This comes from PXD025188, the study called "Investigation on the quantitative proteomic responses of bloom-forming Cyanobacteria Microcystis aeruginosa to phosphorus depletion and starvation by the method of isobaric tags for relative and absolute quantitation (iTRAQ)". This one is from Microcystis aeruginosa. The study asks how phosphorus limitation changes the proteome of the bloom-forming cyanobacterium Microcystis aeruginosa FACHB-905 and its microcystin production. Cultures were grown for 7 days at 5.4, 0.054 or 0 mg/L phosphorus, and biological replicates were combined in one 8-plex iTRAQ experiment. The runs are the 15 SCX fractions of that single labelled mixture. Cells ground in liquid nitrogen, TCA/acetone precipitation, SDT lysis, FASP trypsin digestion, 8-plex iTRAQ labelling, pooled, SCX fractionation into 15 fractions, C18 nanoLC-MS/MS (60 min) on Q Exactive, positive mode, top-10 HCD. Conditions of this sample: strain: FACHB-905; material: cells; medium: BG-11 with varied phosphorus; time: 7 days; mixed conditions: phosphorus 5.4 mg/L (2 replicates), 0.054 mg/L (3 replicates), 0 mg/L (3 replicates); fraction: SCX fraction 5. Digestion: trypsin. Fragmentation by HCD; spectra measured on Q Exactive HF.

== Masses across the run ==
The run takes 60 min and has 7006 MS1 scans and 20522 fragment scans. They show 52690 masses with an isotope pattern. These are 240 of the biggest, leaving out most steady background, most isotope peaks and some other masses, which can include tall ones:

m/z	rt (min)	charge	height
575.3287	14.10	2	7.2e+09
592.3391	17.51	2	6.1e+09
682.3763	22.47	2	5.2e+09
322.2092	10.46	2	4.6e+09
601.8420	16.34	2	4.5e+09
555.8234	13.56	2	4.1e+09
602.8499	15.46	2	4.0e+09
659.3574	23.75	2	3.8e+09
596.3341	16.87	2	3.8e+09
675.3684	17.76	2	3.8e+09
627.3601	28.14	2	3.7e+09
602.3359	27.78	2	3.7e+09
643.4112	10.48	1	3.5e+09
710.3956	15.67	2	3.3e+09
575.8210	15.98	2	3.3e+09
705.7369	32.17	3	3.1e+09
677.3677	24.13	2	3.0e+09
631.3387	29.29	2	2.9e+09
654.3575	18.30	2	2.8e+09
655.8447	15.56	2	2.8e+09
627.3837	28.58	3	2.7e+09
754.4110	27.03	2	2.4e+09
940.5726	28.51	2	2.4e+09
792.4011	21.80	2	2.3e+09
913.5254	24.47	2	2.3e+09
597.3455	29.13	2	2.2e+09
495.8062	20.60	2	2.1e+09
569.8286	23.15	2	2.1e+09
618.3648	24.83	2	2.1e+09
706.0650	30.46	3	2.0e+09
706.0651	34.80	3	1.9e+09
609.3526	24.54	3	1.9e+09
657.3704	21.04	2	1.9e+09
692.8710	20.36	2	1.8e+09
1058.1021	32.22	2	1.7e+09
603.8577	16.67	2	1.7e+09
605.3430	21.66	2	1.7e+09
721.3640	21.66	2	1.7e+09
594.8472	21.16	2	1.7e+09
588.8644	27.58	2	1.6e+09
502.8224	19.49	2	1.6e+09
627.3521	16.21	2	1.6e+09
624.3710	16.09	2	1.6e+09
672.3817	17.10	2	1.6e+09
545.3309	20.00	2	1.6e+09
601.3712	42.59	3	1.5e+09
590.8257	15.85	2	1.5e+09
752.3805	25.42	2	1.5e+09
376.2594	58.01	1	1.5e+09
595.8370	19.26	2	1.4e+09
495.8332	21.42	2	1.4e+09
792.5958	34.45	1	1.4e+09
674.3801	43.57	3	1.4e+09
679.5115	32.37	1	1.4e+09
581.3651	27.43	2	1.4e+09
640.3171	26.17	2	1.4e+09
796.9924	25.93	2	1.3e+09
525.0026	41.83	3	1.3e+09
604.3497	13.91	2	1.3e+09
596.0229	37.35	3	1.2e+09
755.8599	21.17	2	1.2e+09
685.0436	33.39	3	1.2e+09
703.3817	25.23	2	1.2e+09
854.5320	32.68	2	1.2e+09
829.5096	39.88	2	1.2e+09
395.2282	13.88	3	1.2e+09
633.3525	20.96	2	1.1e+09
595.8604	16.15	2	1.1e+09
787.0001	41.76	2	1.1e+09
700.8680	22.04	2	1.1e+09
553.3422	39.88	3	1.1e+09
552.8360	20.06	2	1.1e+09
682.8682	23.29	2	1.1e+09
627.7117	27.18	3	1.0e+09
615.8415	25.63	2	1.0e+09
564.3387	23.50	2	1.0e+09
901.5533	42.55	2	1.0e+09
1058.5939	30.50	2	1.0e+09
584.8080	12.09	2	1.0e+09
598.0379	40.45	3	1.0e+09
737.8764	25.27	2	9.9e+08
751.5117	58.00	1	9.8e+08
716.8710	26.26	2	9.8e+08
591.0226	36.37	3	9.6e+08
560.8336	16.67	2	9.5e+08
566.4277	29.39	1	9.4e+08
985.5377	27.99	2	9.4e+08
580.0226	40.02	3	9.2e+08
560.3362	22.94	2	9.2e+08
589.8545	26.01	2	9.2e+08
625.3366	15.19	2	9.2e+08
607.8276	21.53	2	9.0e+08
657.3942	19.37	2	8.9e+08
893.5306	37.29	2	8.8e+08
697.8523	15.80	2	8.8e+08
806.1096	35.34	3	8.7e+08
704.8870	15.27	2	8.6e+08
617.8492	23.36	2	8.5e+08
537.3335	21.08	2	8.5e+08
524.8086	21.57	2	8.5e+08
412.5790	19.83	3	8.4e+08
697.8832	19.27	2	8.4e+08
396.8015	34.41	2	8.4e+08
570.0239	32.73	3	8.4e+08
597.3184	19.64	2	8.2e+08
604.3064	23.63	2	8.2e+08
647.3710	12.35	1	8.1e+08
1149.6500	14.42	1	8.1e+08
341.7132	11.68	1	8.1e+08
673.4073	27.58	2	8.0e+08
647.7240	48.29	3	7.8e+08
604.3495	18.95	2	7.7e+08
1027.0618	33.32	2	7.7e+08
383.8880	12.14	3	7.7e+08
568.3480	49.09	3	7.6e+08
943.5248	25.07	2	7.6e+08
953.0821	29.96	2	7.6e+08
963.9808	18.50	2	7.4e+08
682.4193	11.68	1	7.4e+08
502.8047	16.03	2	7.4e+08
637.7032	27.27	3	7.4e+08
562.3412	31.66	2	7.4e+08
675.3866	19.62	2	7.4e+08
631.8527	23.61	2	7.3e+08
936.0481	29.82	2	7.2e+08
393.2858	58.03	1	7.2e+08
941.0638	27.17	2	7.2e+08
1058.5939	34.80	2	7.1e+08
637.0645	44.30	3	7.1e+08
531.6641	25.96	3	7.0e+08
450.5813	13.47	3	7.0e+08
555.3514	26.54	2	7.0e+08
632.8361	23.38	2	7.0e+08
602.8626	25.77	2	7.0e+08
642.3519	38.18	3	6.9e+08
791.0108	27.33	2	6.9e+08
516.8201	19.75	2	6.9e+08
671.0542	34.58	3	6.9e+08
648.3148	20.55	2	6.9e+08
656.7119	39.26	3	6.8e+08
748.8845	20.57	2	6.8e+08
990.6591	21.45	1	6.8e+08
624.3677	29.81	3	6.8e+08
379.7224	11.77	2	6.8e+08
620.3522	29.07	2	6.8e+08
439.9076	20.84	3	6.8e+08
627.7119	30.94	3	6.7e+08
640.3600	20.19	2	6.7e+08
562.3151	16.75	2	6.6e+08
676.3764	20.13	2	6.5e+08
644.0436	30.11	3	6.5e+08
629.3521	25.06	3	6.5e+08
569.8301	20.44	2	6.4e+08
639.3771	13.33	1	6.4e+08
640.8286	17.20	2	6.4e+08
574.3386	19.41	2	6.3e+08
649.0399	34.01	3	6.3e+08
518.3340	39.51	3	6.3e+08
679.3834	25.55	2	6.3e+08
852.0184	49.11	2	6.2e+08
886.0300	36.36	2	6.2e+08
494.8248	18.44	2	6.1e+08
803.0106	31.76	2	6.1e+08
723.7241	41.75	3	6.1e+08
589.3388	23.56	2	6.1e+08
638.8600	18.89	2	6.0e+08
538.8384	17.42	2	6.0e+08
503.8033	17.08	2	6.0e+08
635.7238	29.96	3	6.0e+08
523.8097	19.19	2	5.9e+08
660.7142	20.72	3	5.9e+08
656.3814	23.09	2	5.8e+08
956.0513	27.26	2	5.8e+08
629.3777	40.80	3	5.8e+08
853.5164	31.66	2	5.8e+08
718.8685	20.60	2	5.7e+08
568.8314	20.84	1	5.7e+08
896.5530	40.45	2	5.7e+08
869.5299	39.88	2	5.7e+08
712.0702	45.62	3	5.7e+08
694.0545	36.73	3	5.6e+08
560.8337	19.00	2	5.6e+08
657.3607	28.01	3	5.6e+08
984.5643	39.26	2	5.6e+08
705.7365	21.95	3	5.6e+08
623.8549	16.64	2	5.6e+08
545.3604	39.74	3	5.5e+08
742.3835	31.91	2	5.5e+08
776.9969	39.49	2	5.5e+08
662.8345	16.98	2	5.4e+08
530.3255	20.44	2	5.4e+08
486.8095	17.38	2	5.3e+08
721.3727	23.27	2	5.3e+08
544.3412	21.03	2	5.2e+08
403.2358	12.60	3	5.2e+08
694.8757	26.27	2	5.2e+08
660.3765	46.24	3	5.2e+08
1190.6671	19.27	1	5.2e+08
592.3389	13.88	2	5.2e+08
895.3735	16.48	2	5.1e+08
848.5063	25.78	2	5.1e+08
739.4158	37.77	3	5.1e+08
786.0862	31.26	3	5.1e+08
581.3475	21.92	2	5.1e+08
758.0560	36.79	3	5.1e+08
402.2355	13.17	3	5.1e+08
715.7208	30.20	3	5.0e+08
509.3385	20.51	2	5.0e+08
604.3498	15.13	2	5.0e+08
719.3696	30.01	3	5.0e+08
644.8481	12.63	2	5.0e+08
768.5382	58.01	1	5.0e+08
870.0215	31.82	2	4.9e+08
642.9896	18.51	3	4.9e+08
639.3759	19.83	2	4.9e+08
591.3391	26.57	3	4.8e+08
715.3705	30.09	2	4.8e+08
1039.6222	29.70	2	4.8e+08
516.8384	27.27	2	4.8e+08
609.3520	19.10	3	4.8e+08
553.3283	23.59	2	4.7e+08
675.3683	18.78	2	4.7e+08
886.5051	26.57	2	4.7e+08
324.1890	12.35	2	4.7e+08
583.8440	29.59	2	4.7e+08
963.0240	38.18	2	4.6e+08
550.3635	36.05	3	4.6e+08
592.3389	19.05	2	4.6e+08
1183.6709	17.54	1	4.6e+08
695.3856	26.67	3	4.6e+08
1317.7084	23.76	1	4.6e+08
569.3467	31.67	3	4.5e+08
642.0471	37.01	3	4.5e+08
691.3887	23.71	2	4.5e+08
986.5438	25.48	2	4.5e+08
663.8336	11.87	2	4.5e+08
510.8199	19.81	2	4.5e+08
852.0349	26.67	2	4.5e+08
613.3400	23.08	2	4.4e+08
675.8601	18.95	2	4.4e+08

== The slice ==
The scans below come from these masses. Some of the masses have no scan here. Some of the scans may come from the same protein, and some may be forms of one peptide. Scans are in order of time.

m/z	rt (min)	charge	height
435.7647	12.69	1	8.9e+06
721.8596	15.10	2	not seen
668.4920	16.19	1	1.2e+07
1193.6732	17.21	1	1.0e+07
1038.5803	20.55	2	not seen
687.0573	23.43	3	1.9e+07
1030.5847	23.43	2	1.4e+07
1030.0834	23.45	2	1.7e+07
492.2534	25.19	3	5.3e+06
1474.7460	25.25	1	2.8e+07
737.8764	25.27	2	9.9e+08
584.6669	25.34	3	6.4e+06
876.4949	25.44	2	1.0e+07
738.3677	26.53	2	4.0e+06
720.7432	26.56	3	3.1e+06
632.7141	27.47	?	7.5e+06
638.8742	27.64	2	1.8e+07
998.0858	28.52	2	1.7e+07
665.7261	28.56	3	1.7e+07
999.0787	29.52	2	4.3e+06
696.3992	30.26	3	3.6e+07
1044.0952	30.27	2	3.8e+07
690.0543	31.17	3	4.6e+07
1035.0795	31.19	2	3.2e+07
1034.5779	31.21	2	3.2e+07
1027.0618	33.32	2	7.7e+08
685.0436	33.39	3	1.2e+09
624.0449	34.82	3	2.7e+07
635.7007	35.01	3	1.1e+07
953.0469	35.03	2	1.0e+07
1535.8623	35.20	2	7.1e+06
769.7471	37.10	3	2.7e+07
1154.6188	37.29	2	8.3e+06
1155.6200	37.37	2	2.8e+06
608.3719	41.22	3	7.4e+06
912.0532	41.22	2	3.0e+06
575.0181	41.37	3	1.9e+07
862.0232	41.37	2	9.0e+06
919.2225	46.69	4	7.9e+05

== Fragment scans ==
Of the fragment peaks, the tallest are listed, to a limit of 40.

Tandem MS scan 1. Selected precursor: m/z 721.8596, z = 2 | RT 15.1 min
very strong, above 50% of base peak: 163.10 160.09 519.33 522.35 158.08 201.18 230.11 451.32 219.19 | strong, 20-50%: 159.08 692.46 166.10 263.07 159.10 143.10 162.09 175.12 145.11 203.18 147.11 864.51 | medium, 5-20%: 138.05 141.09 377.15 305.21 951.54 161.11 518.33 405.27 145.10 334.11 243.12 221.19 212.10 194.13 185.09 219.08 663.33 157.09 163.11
Fragment annotation:
m/z 159.08: b2+
m/z 212.10: b3-H2O+
m/z 230.11: b3+
m/z 305.21: cleaved tag
m/z 334.11: int. AM[+15.9949]D
m/z 377.15: b4+
m/z 451.32: y1+
m/z 522.35: y2+
m/z 692.46: y4+
m/z 864.51: y6+
m/z 951.54: y7+
Interpretation: TGAM[+15.9949]DSGDGIAK[+304.2054]
Estimated probability: 99%
Runners-up: none found

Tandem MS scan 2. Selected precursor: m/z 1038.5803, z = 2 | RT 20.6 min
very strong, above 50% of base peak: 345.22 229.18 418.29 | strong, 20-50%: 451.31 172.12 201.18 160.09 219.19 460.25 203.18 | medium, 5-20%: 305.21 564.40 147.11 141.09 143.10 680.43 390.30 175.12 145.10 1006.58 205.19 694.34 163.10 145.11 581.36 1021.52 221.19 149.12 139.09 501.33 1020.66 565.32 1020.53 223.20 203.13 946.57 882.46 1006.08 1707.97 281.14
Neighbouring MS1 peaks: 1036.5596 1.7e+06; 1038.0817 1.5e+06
Fragment annotation:
m/z 390.30: a1+
m/z 418.29: b1+
m/z 451.31: y1+
m/z 501.33: b2-CH4SO+
m/z 564.40: y2+
m/z 565.32: b2+
m/z 1006.08: prec-CH4SO++
m/z 1006.58: prec-CH4SO++ isotope
m/z 1021.52: b8-H2O+
Interpretation: [+304.2054]-IM[+15.9949]TSGATGTNSAVIK[+304.2054] as its M+1 isotope
Estimated probability: 55%
Runners-up: other, 45%

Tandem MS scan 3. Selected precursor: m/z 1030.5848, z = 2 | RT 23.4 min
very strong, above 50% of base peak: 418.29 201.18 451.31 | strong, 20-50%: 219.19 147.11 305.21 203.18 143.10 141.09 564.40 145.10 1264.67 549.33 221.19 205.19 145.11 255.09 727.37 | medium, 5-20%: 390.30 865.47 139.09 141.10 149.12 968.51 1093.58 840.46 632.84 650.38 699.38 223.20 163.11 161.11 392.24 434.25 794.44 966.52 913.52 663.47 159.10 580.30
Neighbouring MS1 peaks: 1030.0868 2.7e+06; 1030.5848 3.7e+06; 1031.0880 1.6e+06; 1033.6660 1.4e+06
Fragment annotation:
m/z 305.21: cleaved tag
m/z 390.30: a1+
m/z 418.29: b1+
m/z 451.31: y1+
m/z 549.33: b2+
m/z 564.40: y2+
m/z 650.38: b3+
m/z 663.47: y3+
m/z 794.44: b5+
m/z 865.47: b6+
m/z 966.52: b7+
Interpretation: [+304.2054]-IMTSGATGTNSAVIK[+304.2054] as its M+1 isotope
Estimated probability: 98%
Runners-up: none found

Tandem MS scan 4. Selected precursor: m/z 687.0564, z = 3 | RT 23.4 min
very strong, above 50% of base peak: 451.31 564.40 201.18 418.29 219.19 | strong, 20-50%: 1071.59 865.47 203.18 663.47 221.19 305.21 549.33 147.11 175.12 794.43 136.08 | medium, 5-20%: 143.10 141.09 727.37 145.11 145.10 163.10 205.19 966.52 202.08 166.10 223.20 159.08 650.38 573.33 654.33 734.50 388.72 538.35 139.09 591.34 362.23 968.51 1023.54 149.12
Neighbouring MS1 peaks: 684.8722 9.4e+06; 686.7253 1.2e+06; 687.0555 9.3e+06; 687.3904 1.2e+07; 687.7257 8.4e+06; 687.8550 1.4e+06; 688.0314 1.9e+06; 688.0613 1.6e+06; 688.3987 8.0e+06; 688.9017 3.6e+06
Fragment annotation:
m/z 159.08: int. TG
m/z 202.08: int. NS
m/z 305.21: cleaved tag
m/z 418.29: b1+
m/z 451.31: y1+
m/z 549.33: b2+
m/z 564.40: y2+
m/z 650.38: b3+
m/z 663.47: y3+
m/z 734.50: y4+
m/z 794.43: b5+
m/z 865.47: b6+
m/z 966.52: b7+
m/z 1023.54: b8+
Interpretation: [+304.2054]-IMTSGATGTNSAVIK[+304.2054]
Estimated probability: 99%
Runners-up: none found

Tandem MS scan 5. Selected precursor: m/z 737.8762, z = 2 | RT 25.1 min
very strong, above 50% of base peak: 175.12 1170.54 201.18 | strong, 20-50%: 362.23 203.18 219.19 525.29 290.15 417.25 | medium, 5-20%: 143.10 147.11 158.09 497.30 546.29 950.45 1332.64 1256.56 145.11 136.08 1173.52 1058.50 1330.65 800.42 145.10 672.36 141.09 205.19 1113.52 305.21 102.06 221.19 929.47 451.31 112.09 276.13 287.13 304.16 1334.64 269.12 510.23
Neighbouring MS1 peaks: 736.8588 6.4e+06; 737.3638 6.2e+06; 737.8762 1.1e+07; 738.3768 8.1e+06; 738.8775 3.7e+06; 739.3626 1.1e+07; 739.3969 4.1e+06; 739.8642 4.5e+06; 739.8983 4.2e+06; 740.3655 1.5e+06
Fragment annotation:
m/z 102.06: immonium E
m/z 112.09: immonium R-NH3
m/z 136.08: immonium Y
m/z 158.09: y1-NH3+
m/z 175.12: y1+
m/z 276.13: int. FQ
m/z 287.13: y2-NH3+
m/z 304.16: y2+
m/z 362.23: b1+
m/z 417.25: y3+
m/z 497.30: a2+
m/z 525.29: b2+
m/z 546.29: y4+
m/z 672.36: b3+
m/z 800.42: b4+
m/z 929.47: b5+
m/z 950.45: y7+
m/z 1058.50: b6+
m/z 1113.52: y8+
Interpretation: [+304.2054]-GYFQEEIER
Estimated probability: 99%
Runners-up: none found

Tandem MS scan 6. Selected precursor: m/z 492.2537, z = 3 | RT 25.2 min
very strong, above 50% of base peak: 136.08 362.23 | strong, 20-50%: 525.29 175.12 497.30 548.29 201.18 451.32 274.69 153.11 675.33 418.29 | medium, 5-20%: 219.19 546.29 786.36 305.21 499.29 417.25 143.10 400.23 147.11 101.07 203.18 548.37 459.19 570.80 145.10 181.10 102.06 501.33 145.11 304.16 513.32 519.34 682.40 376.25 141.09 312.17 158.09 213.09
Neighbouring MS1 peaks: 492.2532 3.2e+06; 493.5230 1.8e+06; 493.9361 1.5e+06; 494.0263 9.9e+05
The same neutral mass as scan 5, in a different charge state and at about the same time. Recurring here: that scan's b1+, b2+, y1+, y2+, y3+ and y4+.
Fragment annotation:
m/z 101.07: immonium Q
m/z 102.06: immonium E
m/z 136.08: immonium Y
m/z 158.09: y1-NH3+
m/z 175.12: y1+
m/z 304.16: y2+
m/z 305.21: cleaved tag
m/z 362.23: b1+
m/z 417.25: y3+
m/z 497.30: a2+
m/z 525.29: b2+
m/z 546.29: y4+
m/z 675.33: y5+
m/z 786.36: y6-NH3+
Interpretation: [+304.2054]-GYFQEEIER
Estimated probability: 99%
Runners-up: none found

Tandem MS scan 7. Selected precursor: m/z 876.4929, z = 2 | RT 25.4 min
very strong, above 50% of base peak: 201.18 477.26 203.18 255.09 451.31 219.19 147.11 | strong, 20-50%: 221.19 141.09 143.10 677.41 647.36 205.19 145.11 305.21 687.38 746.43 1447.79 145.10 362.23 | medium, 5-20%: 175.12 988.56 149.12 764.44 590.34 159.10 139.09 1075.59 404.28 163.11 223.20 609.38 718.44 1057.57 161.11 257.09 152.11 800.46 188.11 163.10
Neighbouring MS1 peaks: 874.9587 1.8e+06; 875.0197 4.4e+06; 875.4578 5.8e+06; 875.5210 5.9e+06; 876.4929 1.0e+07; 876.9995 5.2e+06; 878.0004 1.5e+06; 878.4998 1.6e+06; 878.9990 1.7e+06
Fragment annotation:
m/z 362.23: b1+
m/z 451.31: y1+
m/z 477.26: b2+
m/z 590.34: b3+
m/z 647.36: b4+
m/z 677.41: y3+
m/z 687.38: y10-NH3++
m/z 718.44: a5+
m/z 746.43: b5+
m/z 764.44: y4+
m/z 988.56: b7+
m/z 1057.57: b8-H2O+
m/z 1075.59: b8+
Interpretation: [+304.2054]-GDLGVELSPEK[+304.2054]
Estimated probability: 90%
Runners-up: none found

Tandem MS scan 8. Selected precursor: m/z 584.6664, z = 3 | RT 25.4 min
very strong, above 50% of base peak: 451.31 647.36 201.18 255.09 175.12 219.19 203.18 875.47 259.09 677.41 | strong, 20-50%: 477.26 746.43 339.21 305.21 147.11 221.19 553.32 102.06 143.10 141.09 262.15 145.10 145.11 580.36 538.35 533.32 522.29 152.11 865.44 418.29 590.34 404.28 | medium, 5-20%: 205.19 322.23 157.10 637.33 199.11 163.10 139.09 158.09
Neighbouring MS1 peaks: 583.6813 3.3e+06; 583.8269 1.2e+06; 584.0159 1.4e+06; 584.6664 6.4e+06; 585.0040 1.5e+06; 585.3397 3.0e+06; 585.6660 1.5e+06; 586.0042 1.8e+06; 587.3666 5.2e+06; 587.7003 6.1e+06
Same neutral mass as scan 7, at another charge and at about the same time. Recurring here: scan 7's b2+, b3+, b4+, b5+, y1+ and y3+.
Fragment annotation:
m/z 102.06: immonium E
m/z 305.21: cleaved tag
m/z 339.21: y3++
m/z 451.31: y1+
m/z 477.26: b2+
m/z 553.32: y7++
m/z 580.36: y2+
m/z 590.34: b3+
m/z 647.36: b4+
m/z 677.41: y3+
m/z 746.43: b5+
m/z 875.47: b6+
Interpretation: [+304.2054]-GDLGVELSPEK[+304.2054]
Estimated probability: 90%
Runners-up: none found

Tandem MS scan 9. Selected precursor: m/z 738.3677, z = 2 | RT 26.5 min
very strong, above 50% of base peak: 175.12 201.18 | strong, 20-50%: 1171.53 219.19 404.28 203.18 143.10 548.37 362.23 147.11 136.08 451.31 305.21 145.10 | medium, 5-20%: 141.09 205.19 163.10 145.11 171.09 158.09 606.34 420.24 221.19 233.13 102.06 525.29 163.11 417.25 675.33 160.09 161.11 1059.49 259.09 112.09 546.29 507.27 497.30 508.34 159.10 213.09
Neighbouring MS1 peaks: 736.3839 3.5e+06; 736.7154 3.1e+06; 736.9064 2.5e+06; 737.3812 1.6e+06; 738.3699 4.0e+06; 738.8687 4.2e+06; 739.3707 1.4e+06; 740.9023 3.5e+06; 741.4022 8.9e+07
Compared with scan 6, the neutral mass is about 0.98 Da heavier. Recurring here: scan 6's b1+, b2+, y1+, y3+, y4+ and y5+.
Fragment annotation:
m/z 102.06: immonium E
m/z 112.09: immonium R-NH3
m/z 136.08: immonium Y
m/z 158.09: y1-NH3+
m/z 175.12: y1+
m/z 362.23: b1+
m/z 417.25: y3+
m/z 497.30: a2+
m/z 525.29: b2+
m/z 546.29: y4+
m/z 675.33: y5+
m/z 1059.49: b6+
Interpretation: [+304.2054]-GYFQ[+0.9840]EEIER
Estimated probability: 98%
Runners-up: none found

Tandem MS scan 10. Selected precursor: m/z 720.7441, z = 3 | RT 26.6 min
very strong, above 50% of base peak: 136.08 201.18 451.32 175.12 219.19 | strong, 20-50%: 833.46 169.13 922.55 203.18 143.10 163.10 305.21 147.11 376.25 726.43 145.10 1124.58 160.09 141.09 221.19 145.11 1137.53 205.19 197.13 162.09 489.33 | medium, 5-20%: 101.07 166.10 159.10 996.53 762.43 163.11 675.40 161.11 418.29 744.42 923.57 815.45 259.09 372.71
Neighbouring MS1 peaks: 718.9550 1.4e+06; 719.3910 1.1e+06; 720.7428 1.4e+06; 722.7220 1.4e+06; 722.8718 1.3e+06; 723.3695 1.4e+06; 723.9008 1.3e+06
Fragment annotation:
m/z 101.07: immonium Q
m/z 136.08: immonium Y
m/z 305.21: cleaved tag
m/z 376.25: b1+
m/z 451.32: y1+
m/z 489.33: b2+
m/z 675.40: b4+
m/z 726.43: y4+
m/z 744.42: b5-H2O+
m/z 762.43: b5+
m/z 815.45: b6-H2O+
m/z 833.46: b6+
m/z 922.55: y6+
m/z 996.53: b7+
m/z 1124.58: b8+
Interpretation: [+304.2054]-ALGESAYQIPVSSTK[+304.2054] as its M+1 isotope
Estimated probability: 99%
Runners-up: none found

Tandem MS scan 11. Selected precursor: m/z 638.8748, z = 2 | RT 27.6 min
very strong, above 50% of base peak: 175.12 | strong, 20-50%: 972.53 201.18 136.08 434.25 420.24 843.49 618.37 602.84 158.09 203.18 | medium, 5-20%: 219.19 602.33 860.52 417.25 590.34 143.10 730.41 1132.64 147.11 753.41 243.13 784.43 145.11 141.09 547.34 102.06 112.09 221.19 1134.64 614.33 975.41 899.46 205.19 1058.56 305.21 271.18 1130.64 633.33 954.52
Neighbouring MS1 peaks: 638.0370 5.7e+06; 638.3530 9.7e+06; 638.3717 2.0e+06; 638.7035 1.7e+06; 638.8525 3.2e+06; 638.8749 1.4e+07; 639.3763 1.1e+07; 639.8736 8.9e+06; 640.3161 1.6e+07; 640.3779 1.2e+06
Fragment annotation:
m/z 102.06: immonium E
m/z 112.09: immonium R-NH3
m/z 158.09: y1-NH3+
m/z 175.12: y1+
m/z 417.25: y3+
m/z 434.25: b1+
m/z 547.34: b2+
m/z 618.37: b3+
m/z 730.41: y6+
m/z 843.49: y7+
Interpretation: [+304.2054]-ELALELER
Estimated probability: 99%
Runners-up: none found

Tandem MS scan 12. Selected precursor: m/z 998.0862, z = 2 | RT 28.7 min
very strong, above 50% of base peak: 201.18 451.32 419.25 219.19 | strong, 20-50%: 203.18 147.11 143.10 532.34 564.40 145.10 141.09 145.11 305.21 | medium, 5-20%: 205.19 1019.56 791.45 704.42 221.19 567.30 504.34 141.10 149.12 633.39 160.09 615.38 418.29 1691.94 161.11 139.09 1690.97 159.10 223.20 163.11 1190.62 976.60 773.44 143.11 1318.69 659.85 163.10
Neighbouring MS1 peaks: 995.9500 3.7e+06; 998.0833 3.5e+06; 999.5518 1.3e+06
Fragment annotation:
m/z 305.21: cleaved tag
m/z 419.25: b1+
m/z 451.32: y1+
m/z 504.34: a2+
m/z 532.34: b2+
m/z 564.40: y2+
m/z 615.38: b3-H2O+
m/z 633.39: b3+
m/z 704.42: b4+
m/z 773.44: b5-H2O+
m/z 791.45: b5+
m/z 976.60: y6+
m/z 1019.56: b7+
m/z 1190.62: b9+
m/z 1318.69: b10+
Interpretation: [+304.2054]-NLTASIDGNQILK[+304.2054]
Estimated probability: 99%
Runners-up: none found

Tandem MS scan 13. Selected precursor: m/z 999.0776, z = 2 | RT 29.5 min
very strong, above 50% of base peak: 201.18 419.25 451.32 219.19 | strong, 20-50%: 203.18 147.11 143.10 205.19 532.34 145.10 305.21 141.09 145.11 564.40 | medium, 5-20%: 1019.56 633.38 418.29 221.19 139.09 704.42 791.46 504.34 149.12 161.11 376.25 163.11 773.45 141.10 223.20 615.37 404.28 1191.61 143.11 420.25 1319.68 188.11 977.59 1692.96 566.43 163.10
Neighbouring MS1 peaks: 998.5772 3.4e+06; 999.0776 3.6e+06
Fragment annotation:
m/z 305.21: cleaved tag
m/z 419.25: b1+
m/z 451.32: y1+
m/z 504.34: a2+
m/z 532.34: b2+
m/z 564.40: y2+
m/z 615.37: b3-H2O+
m/z 633.38: b3+
m/z 704.42: b4+
m/z 773.45: b5-H2O+
m/z 791.46: b5+
m/z 977.59: y6+
m/z 1019.56: b7+
m/z 1191.61: b9+
Interpretation: [+304.2054]-NLTASIDGN[+0.9840]QILK[+304.2054] as its M+1 isotope
Estimated probability: 90%
Runners-up: none found

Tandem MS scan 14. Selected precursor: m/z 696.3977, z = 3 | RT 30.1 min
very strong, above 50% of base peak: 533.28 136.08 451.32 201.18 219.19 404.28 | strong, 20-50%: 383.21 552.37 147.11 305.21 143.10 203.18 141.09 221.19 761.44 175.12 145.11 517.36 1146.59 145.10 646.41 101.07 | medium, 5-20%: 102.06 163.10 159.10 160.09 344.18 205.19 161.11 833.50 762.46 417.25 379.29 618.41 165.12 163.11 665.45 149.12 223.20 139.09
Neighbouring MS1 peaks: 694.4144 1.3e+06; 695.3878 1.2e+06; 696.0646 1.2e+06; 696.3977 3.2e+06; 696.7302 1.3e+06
Fragment annotation:
m/z 101.07: immonium Q
m/z 102.06: immonium E
m/z 136.08: immonium Y
m/z 305.21: cleaved tag
m/z 404.28: b1+
m/z 451.32: y1+
m/z 517.36: b2+
m/z 552.37: y2+
m/z 618.41: a3+
m/z 646.41: b3+
m/z 665.45: y3+
m/z 761.44: b4+
m/z 1146.59: b7+
Interpretation: [+304.2054]-VLEDQQEIYLTK[+304.2054]
Estimated probability: 99%
Runners-up: none found

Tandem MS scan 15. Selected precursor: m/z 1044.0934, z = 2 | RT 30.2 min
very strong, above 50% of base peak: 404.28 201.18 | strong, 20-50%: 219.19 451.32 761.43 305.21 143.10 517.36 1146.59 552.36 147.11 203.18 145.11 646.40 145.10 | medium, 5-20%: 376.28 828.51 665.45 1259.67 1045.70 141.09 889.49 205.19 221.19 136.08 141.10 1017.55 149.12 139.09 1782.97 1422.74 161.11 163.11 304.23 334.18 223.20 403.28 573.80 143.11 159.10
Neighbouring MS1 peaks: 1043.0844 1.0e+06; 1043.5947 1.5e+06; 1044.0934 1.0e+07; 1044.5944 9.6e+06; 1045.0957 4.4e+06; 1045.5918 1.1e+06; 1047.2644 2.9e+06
The same neutral mass as scan 14, in a different charge state and at about the same time. Recurring here: that scan's b1+, b2+, b3+, b4+, b7+, y1+, y2+ and y3+.
Fragment annotation:
m/z 136.08: immonium Y
m/z 305.21: cleaved tag
m/z 376.28: a1+
m/z 404.28: b1+
m/z 451.32: y1+
m/z 517.36: b2+
m/z 552.36: y2+
m/z 646.40: b3+
m/z 665.45: y3+
m/z 761.43: b4+
m/z 828.51: y4+
m/z 889.49: b5+
m/z 1017.55: b6+
m/z 1146.59: b7+
m/z 1259.67: b8+
m/z 1422.74: b9+
Interpretation: [+304.2054]-VLEDQQEIYLTK[+304.2054]
Estimated probability: 99%
Runners-up: none found

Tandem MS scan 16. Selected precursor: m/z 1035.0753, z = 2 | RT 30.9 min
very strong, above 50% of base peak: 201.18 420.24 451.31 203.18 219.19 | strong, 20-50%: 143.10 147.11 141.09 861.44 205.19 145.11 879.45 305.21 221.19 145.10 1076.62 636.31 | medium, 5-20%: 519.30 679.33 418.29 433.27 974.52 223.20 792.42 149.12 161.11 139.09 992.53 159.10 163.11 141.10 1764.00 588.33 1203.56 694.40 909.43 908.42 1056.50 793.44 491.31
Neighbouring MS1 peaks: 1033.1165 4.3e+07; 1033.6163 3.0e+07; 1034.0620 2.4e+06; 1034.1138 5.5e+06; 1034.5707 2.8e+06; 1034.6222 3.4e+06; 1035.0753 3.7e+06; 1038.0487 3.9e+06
Fragment annotation:
m/z 305.21: cleaved tag
m/z 420.24: b1+
m/z 451.31: y1+
m/z 491.31: a2+
m/z 519.30: b2+
m/z 679.33: b3+
m/z 694.40: y3+
m/z 792.42: b4+
m/z 861.44: b5-H2O+
m/z 879.45: b5+
m/z 974.52: b6-H2O+
m/z 992.53: b6+
m/z 1076.62: y7+
Interpretation: [+304.2054]-DVC[+57.0215]LSIPSVVNEK[+304.2054] as its M+1 isotope
Estimated probability: 99%
Runners-up: none found

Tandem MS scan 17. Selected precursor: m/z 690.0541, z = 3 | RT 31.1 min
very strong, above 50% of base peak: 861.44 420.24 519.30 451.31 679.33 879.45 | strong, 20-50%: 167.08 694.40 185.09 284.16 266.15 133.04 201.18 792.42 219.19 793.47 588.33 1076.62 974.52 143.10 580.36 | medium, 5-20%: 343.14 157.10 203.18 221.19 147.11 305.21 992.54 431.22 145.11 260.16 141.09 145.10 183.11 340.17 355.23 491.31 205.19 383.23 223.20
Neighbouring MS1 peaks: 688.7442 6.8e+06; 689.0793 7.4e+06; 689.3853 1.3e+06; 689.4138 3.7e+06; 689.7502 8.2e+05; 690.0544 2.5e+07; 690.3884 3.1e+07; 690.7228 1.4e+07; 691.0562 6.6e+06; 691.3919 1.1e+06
Fragment annotation:
m/z 133.04: immonium C(cam)
m/z 157.10: int. PS-CO
m/z 167.08: int. PS-H2O
m/z 185.09: int. PS
m/z 266.15: int. PSV-H2O
m/z 284.16: int. PSV
m/z 305.21: cleaved tag
m/z 383.23: int. PSVV
m/z 420.24: b1+
m/z 451.31: y1+
m/z 491.31: a2+
m/z 519.30: b2+
m/z 580.36: y2+
m/z 679.33: b3+
m/z 694.40: y3+
m/z 792.42: b4+
m/z 793.47: y4+
m/z 861.44: b5-H2O+
m/z 879.45: b5+
m/z 974.52: b6-H2O+
m/z 992.54: b6+
m/z 1076.62: y7+
Interpretation: [+304.2054]-DVC[+57.0215]LSIPSVVNEK[+304.2054]
Estimated probability: 99%
Runners-up: none found

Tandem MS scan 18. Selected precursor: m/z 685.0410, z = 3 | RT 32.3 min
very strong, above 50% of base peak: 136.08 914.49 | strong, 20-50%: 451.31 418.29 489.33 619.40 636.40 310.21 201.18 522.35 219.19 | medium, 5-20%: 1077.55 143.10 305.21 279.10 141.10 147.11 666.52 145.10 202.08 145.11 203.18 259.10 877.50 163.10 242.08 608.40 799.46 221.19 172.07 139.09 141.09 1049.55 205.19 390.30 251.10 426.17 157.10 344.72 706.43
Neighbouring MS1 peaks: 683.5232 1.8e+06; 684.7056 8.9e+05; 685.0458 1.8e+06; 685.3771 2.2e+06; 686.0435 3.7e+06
Fragment annotation:
m/z 136.08: immonium Y
m/z 157.10: int. VG
m/z 172.07: int. GN
m/z 202.08: int. NS
m/z 251.10: int. YD-CO
m/z 259.10: int. GNS
m/z 279.10: int. YD
m/z 305.21: cleaved tag
m/z 310.21: y3++
m/z 344.72: y4-H2O++
m/z 390.30: a1+
m/z 418.29: b1+
m/z 426.17: int. FYD
m/z 451.31: y1+
m/z 489.33: b2+
m/z 522.35: y2+
m/z 608.40: a3+
m/z 619.40: y3+
m/z 636.40: b3+
m/z 706.43: y4+
m/z 799.46: b4+
m/z 877.50: y6+
m/z 914.49: b5+
m/z 1049.55: a6+
m/z 1077.55: b6+
Interpretation: [+304.2054]-LAFYDYVGNSPAK[+304.2054]
Estimated probability: 99%
Runners-up: none found

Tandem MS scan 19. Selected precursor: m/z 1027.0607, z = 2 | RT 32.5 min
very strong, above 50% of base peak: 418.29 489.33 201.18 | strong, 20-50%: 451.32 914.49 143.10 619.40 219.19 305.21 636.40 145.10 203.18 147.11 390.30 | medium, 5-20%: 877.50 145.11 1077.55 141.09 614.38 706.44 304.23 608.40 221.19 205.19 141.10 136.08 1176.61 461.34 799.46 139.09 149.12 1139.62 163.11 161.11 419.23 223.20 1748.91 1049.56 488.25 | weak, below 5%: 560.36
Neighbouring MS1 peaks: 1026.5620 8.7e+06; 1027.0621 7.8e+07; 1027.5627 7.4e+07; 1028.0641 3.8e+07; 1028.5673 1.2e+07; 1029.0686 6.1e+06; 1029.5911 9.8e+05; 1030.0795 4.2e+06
Same neutral mass as scan 18, at another charge and at about the same time. Shared peaks include that scan's b3+, b4+, b5+, b6+, y1+, y3+, y4+ and y6+.
Fragment annotation:
m/z 136.08: immonium Y
m/z 305.21: cleaved tag
m/z 390.30: a1+
m/z 418.29: b1+
m/z 451.32: y1+
m/z 461.34: a2+
m/z 489.33: b2+
m/z 608.40: a3+
m/z 619.40: y3+
m/z 636.40: b3+
m/z 706.44: y4+
m/z 799.46: b4+
m/z 877.50: y6+
m/z 914.49: b5+
m/z 1049.56: a6+
m/z 1077.55: b6+
m/z 1139.62: y8+
m/z 1176.61: b7+
Interpretation: [+304.2054]-LAFYDYVGNSPAK[+304.2054]
Estimated probability: 99%
Runners-up: none found

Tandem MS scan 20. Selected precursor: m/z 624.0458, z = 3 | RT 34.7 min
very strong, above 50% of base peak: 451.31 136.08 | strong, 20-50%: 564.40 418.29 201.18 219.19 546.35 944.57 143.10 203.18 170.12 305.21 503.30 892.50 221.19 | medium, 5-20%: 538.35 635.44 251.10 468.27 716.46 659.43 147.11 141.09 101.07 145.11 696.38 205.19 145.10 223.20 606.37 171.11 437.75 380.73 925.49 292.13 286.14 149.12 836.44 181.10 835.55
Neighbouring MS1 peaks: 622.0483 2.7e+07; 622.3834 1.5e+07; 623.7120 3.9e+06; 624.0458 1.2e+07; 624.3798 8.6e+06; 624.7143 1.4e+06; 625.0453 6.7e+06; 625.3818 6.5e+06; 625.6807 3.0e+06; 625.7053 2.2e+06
Fragment annotation:
m/z 101.07: immonium Q
m/z 136.08: immonium Y
m/z 171.11: int. IG
m/z 286.14: int. GLD
m/z 292.13: int. YQ
m/z 305.21: cleaved tag
m/z 418.29: b1+
m/z 451.31: y1+
m/z 546.35: b2+
m/z 564.40: y2+
m/z 635.44: y3+
m/z 659.43: b3+
m/z 716.46: b4+
m/z 944.57: b6+
Interpretation: [+304.2054]-IQIGLDYQALK[+304.2054]
Estimated probability: 99%
Runners-up: none found

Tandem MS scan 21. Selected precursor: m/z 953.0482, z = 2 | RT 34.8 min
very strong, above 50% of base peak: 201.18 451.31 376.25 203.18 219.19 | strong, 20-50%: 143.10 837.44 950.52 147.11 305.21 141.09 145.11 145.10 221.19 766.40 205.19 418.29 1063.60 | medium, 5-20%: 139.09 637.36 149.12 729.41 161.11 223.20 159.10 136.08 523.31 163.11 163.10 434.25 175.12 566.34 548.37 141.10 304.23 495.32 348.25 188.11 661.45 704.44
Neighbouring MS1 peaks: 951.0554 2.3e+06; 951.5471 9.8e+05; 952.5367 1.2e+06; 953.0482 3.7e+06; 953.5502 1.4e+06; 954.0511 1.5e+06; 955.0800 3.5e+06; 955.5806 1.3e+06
Fragment annotation:
m/z 136.08: immonium Y
m/z 305.21: cleaved tag
m/z 348.25: a1+
m/z 376.25: b1+
m/z 451.31: y1+
m/z 495.32: a2+
m/z 523.31: b2+
m/z 566.34: y2+
m/z 637.36: b3+
m/z 729.41: y3+
m/z 766.40: b4+
m/z 837.44: b5+
m/z 950.52: b6+
m/z 1063.60: b7+
Interpretation: [+304.2054]-AFNEAIIIYDK[+304.2054]
Estimated probability: 99%
Runners-up: none found

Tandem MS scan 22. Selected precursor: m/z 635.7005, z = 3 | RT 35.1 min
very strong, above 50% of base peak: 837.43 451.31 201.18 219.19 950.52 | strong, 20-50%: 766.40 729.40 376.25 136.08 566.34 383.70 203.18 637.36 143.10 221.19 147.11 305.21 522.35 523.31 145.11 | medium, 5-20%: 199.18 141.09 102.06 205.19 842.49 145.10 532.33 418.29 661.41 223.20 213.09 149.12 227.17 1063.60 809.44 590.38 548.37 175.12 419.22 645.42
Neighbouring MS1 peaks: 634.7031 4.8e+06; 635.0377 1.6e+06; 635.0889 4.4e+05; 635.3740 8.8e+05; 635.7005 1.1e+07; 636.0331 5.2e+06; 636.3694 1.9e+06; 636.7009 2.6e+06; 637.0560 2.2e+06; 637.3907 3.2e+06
The same neutral mass as scan 21, at another charge and at about the same time. Shared peaks include that scan's b3+, b4+, b5+, b6+, b7+, y1+, y2+ and y3+.
Fragment annotation:
m/z 102.06: immonium E
m/z 136.08: immonium Y
m/z 199.18: int. II-CO
m/z 227.17: int. II
m/z 305.21: cleaved tag
m/z 376.25: b1+
m/z 451.31: y1+
m/z 523.31: b2+
m/z 566.34: y2+
m/z 637.36: b3+
m/z 729.40: y3+
m/z 766.40: b4+
m/z 809.44: a5+
m/z 837.43: b5+
m/z 842.49: y4+
m/z 950.52: b6+
m/z 1063.60: b7+
Interpretation: [+304.2054]-AFNEAIIIYDK[+304.2054]
Estimated probability: 99%
Runners-up: none found

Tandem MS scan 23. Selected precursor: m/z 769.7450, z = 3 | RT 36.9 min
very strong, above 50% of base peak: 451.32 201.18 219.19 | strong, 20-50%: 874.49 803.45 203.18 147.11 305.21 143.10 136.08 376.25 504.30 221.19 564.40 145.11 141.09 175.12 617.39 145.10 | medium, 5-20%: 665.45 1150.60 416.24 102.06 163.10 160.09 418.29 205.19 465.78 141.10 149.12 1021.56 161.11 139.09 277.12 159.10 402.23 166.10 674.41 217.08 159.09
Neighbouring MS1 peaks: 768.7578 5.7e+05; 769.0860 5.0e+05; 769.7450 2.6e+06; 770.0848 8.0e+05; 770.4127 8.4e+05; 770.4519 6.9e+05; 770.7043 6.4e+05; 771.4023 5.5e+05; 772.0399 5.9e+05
Fragment annotation:
m/z 102.06: immonium E
m/z 305.21: cleaved tag
m/z 376.25: b1+
m/z 451.32: y1+
m/z 504.30: b2+
m/z 564.40: y2+
m/z 617.39: b3+
m/z 665.45: y3+
m/z 674.41: b4+
m/z 803.45: b5+
m/z 874.49: b6+
m/z 1021.56: b7+
m/z 1150.60: b8+
Interpretation: [+304.2054]-AQLGEAFEFDTETLK[+304.2054]
Estimated probability: 99%
Runners-up: none found

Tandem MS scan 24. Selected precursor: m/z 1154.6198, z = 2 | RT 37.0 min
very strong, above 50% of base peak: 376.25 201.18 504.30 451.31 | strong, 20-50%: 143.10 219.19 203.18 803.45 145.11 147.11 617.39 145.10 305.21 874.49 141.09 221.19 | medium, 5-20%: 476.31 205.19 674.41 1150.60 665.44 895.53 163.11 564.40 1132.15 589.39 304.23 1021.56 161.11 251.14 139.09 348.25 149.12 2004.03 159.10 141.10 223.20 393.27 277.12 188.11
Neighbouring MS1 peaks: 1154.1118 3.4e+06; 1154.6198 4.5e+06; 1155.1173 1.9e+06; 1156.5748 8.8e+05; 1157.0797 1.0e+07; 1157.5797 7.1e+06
Fragment annotation:
m/z 277.12: int. FE
m/z 305.21: cleaved tag
m/z 348.25: a1+
m/z 376.25: b1+
m/z 451.31: y1+
m/z 476.31: a2+
m/z 504.30: b2+
m/z 564.40: y2+
m/z 589.39: a3+
m/z 617.39: b3+
m/z 665.44: y3+
m/z 674.41: b4+
m/z 803.45: b5+
m/z 874.49: b6+
m/z 895.53: y5+
m/z 1021.56: b7+
m/z 1150.60: b8+
Interpretation: [+304.2054]-AQLGEAFEFDTETLK[+304.2054] as its M+1 isotope
Estimated probability: 99%
Runners-up: none found

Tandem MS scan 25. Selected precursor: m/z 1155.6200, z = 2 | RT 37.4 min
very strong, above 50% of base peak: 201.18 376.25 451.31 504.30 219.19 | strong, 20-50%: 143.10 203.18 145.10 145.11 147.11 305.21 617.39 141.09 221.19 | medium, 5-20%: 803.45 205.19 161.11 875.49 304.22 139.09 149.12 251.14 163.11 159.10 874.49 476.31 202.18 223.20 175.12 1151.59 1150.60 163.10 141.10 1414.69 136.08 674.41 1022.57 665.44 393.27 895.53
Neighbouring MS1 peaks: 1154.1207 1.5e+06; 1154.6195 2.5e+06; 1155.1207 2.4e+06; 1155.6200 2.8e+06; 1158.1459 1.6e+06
Fragment annotation:
m/z 305.21: cleaved tag
m/z 376.25: b1+
m/z 451.31: y1+
m/z 476.31: a2+
m/z 504.30: b2+
m/z 617.39: b3+
m/z 665.44: y3+
m/z 674.41: b4+
m/z 803.45: b5+
m/z 874.49: b6+
m/z 875.49: b6+ isotope
m/z 895.53: y5+
m/z 1150.60: b8+
Interpretation: [+304.2054]-AQLGEAFEFDTETLK[+304.2054] as its M+3 isotope
Estimated probability: 99%
Runners-up: none found

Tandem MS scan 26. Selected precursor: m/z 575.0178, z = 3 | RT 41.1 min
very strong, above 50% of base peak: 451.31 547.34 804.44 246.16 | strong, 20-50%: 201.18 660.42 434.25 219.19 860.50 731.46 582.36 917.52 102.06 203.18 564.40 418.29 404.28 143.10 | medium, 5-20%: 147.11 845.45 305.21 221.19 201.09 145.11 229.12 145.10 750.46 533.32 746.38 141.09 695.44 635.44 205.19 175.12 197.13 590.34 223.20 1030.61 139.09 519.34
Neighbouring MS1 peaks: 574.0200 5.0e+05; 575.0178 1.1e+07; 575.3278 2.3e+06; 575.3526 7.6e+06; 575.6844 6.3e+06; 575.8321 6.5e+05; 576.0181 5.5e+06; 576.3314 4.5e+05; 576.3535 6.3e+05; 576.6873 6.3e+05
Fragment annotation:
m/z 102.06: immonium E
m/z 305.21: cleaved tag
m/z 434.25: b1+
m/z 451.31: y1+
m/z 519.34: a2+
m/z 547.34: b2+
m/z 564.40: y2+
m/z 635.44: y3+
m/z 660.42: b3+
m/z 731.46: b4+
m/z 750.46: y4+
m/z 860.50: b5+
Interpretation: [+304.2054]-ELLAEIDALK[+304.2054]
Estimated probability: 99%
Runners-up: none found

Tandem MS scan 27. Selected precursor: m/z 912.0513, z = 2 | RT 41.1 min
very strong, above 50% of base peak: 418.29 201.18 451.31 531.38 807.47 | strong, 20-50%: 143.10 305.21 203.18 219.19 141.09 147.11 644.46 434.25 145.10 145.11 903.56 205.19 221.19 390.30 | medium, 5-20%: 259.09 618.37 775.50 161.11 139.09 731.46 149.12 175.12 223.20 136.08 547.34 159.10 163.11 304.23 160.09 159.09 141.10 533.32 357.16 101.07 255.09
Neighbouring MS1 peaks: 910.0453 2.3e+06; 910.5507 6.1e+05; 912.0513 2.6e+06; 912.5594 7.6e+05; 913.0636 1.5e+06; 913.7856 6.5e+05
Fragment annotation:
m/z 101.07: immonium Q
m/z 305.21: cleaved tag
m/z 390.30: a1+
m/z 418.29: b1+
m/z 451.31: y1+
m/z 531.38: b2+
m/z 644.46: b3+
m/z 775.50: b4+
m/z 807.47: y4+
m/z 903.56: b6+
Interpretation: [+304.2054]-ILIMAGIPMQK[+304.2054]
Estimated probability: 90%
Runners-up: none found

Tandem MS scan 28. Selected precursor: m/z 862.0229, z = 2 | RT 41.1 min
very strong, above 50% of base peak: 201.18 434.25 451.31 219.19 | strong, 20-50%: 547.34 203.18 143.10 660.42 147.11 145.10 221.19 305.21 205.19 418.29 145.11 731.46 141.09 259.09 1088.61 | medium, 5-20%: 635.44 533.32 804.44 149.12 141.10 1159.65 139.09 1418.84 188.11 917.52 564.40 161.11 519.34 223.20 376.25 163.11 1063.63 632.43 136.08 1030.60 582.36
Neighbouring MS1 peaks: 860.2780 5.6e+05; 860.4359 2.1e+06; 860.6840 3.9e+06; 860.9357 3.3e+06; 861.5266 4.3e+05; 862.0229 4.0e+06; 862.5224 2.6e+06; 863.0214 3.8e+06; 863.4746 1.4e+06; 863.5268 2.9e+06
Same neutral mass as scan 26, in a different charge state and at about the same time. Shared peaks include scan 26's b1+, b2+, b3+, b4+, y1+, y2+ and y3+.
Fragment annotation:
m/z 305.21: cleaved tag
m/z 434.25: b1+
m/z 451.31: y1+
m/z 519.34: a2+
m/z 547.34: b2+
m/z 564.40: y2+
m/z 632.43: a3+
m/z 635.44: y3+
m/z 660.42: b3+
m/z 731.46: b4+
m/z 1063.63: y7+
m/z 1088.61: b7+
m/z 1159.65: b8+
Interpretation: [+304.2054]-ELLAEIDALK[+304.2054]
Estimated probability: 99%
Runners-up: none found

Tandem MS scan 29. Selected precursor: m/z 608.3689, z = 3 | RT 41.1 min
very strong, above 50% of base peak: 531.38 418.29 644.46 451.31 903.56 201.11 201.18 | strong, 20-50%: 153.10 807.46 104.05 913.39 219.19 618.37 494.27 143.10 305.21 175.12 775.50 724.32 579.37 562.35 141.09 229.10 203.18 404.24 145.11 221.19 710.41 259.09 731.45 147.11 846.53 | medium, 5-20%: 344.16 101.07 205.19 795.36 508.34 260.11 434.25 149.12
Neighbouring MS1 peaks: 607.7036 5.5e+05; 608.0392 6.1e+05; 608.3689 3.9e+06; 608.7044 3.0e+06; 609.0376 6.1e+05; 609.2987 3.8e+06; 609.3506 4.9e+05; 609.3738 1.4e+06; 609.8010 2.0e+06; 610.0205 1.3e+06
Same neutral mass as scan 27, in a different charge state and at about the same time. The peaks in common include scan 27's b1+, b2+, b3+, b4+, b6+, y1+ and y4+.
Fragment annotation:
m/z 101.07: immonium Q
m/z 104.05: immonium M
m/z 201.11: int. PM-CO
m/z 229.10: int. PM
m/z 260.11: int. MQ
m/z 305.21: cleaved tag
m/z 404.24: y4++
m/z 418.29: b1+
m/z 451.31: y1+
m/z 531.38: b2+
m/z 562.35: y2-NH3+
m/z 579.37: y2+
m/z 644.46: b3+
m/z 710.41: y3+
m/z 775.50: b4+
m/z 807.46: y4+
m/z 846.53: b5+
m/z 903.56: b6+
Interpretation: [+304.2054]-ILIMAGIPMQK[+304.2054]
Estimated probability: 90%
Runners-up: none found

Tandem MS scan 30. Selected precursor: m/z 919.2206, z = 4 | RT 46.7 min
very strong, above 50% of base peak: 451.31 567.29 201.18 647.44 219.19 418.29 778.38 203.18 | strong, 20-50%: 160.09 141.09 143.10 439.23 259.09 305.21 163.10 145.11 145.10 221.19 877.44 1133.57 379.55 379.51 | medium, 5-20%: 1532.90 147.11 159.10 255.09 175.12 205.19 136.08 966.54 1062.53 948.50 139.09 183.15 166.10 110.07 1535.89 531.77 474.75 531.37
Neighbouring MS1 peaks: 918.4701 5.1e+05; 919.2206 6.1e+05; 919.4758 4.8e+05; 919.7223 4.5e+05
Fragment annotation:
m/z 305.21: cleaved tag
m/z 451.31: y1+
m/z 647.44: y3+
m/z 778.38: b5+
m/z 877.44: b6+
m/z 948.50: b7+
m/z 966.54: y6+
m/z 1062.53: b8+
m/z 1133.57: b9+
Interpretation: [+304.2054]-AEASDVANAIIDGTDAVM[+15.9949]LSGESAVGDFPVK[+304.2054]
Estimated probability: 90%
Runners-up: none found

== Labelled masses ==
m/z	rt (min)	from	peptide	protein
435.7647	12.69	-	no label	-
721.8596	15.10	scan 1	TGAM[+15.9949]DSGDGIAK[+304.2054]	psbB
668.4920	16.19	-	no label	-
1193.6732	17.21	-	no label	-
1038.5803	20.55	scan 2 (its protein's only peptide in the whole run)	[+304.2054]-IM[+15.9949]TSGATGTNSAVIK[+304.2054] as its M+1 isotope (uncertain)	DNA recombination-mediator protein A (B0JWX4), if the peptide is right (rests on one peptide)
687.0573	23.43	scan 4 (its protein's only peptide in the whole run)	[+304.2054]-IMTSGATGTNSAVIK[+304.2054]	DNA recombination-mediator protein A (B0JWX4) (rests on one peptide)
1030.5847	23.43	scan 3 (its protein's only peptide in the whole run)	[+304.2054]-IMTSGATGTNSAVIK[+304.2054] as its M+1 isotope	DNA recombination-mediator protein A (B0JWX4) (rests on one peptide)
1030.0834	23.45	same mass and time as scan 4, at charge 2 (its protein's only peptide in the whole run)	[+304.2054]-IMTSGATGTNSAVIK[+304.2054]	DNA recombination-mediator protein A (B0JWX4) (rests on one peptide)
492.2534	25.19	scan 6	[+304.2054]-GYFQEEIER	psbB
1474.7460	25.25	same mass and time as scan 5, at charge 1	[+304.2054]-GYFQEEIER	psbB
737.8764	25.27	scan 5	[+304.2054]-GYFQEEIER	psbB
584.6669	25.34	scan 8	[+304.2054]-GDLGVELSPEK[+304.2054]	Pyruvate kinase (B0JGV0)
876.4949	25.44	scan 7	[+304.2054]-GDLGVELSPEK[+304.2054]	Pyruvate kinase (B0JGV0)
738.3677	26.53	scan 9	[+304.2054]-GYFQ[+0.9840]EEIER	psbB
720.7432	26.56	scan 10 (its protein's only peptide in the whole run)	[+304.2054]-ALGESAYQIPVSSTK[+304.2054] as its M+1 isotope	3-oxoacyl-[acyl-carrier-protein] synthase 2 (B0JUD0) (rests on one peptide)
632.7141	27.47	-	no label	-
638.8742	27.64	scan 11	[+304.2054]-ELALELER	ABC-transporter ATP-binding protein (B0JGC5)
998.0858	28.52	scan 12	[+304.2054]-NLTASIDGNQILK[+304.2054]	ABC-transporter ATP-binding protein (B0JGC5)
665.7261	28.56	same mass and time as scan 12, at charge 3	[+304.2054]-NLTASIDGNQILK[+304.2054]	ABC-transporter ATP-binding protein (B0JGC5)
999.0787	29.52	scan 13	[+304.2054]-NLTASIDGN[+0.9840]QILK[+304.2054] as its M+1 isotope	ABC-transporter ATP-binding protein (B0JGC5)
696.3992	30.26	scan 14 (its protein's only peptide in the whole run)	[+304.2054]-VLEDQQEIYLTK[+304.2054]	3-oxoacyl-[acyl-carrier-protein] synthase 2 (B0JUD0) (rests on one peptide)
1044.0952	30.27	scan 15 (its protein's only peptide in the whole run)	[+304.2054]-VLEDQQEIYLTK[+304.2054]	3-oxoacyl-[acyl-carrier-protein] synthase 2 (B0JUD0) (rests on one peptide)
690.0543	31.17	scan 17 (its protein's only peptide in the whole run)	[+304.2054]-DVC[+57.0215]LSIPSVVNEK[+304.2054]	ldh (rests on one peptide)
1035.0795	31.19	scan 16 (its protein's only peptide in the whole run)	[+304.2054]-DVC[+57.0215]LSIPSVVNEK[+304.2054] as its M+1 isotope	ldh (rests on one peptide)
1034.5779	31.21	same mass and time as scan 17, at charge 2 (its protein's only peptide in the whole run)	[+304.2054]-DVC[+57.0215]LSIPSVVNEK[+304.2054]	ldh (rests on one peptide)
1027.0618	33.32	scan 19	[+304.2054]-LAFYDYVGNSPAK[+304.2054]	psbB
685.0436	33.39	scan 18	[+304.2054]-LAFYDYVGNSPAK[+304.2054]	psbB
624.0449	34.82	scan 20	[+304.2054]-IQIGLDYQALK[+304.2054]	Uncharacterized protein (B0JJ13)
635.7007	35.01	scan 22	[+304.2054]-AFNEAIIIYDK[+304.2054]	Uncharacterized protein (B0JJ13)
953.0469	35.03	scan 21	[+304.2054]-AFNEAIIIYDK[+304.2054]	Uncharacterized protein (B0JJ13)
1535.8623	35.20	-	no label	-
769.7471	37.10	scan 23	[+304.2054]-AQLGEAFEFDTETLK[+304.2054]	psbB
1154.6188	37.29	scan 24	[+304.2054]-AQLGEAFEFDTETLK[+304.2054] as its M+1 isotope	psbB
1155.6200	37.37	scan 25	[+304.2054]-AQLGEAFEFDTETLK[+304.2054] as its M+3 isotope	psbB
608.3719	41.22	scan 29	[+304.2054]-ILIMAGIPMQK[+304.2054]	Pyruvate kinase (B0JGV0)
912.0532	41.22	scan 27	[+304.2054]-ILIMAGIPMQK[+304.2054]	Pyruvate kinase (B0JGV0)
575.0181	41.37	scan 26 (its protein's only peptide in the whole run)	[+304.2054]-ELLAEIDALK[+304.2054]	Cyanobacterial aminoacyl-tRNA synthetase CAAD domain-containing protein (B0JUH3) (rests on one peptide)
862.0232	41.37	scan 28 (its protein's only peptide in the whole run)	[+304.2054]-ELLAEIDALK[+304.2054]	Cyanobacterial aminoacyl-tRNA synthetase CAAD domain-containing protein (B0JUH3) (rests on one peptide)
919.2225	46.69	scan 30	[+304.2054]-AEASDVANAIIDGTDAVM[+15.9949]LSGESAVGDFPVK[+304.2054]	Pyruvate kinase (B0JGV0)

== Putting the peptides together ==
- Scans 1, 5, 6, 9, 18, 19, 23, 24 and 25: 4 peptides of Photosystem II CP47 reaction center protein (psbB, B0JLU7). These scans cover residues 278-286, 309-321, 327-338 and 424-438 of its 508 residues.
- Scans 7, 8, 27, 29 and 30: 3 peptides of Pyruvate kinase (MAE_55440, B0JGV0). These scans cover residues 248-258, 296-326 and 450-460 of its 473 residues.
- Scans 10, 14 and 15: 2 peptides of 3-oxoacyl-[acyl-carrier-protein] synthase 2 (MAE_14960, B0JUD0). These scans cover residues 117-128 and 325-339 of its 416 residues.
- Scans 11, 12 and 13: 2 peptides of ABC-transporter ATP-binding protein (MAE_23080, B0JGC5). These scans cover residues 10-22 and 235-242 of its 256 residues.
- Scans 20, 21 and 22: 2 peptides of Uncharacterized protein (MAE_58990, B0JJ13). These scans cover residues 154-164 and 263-273 of its 395 residues.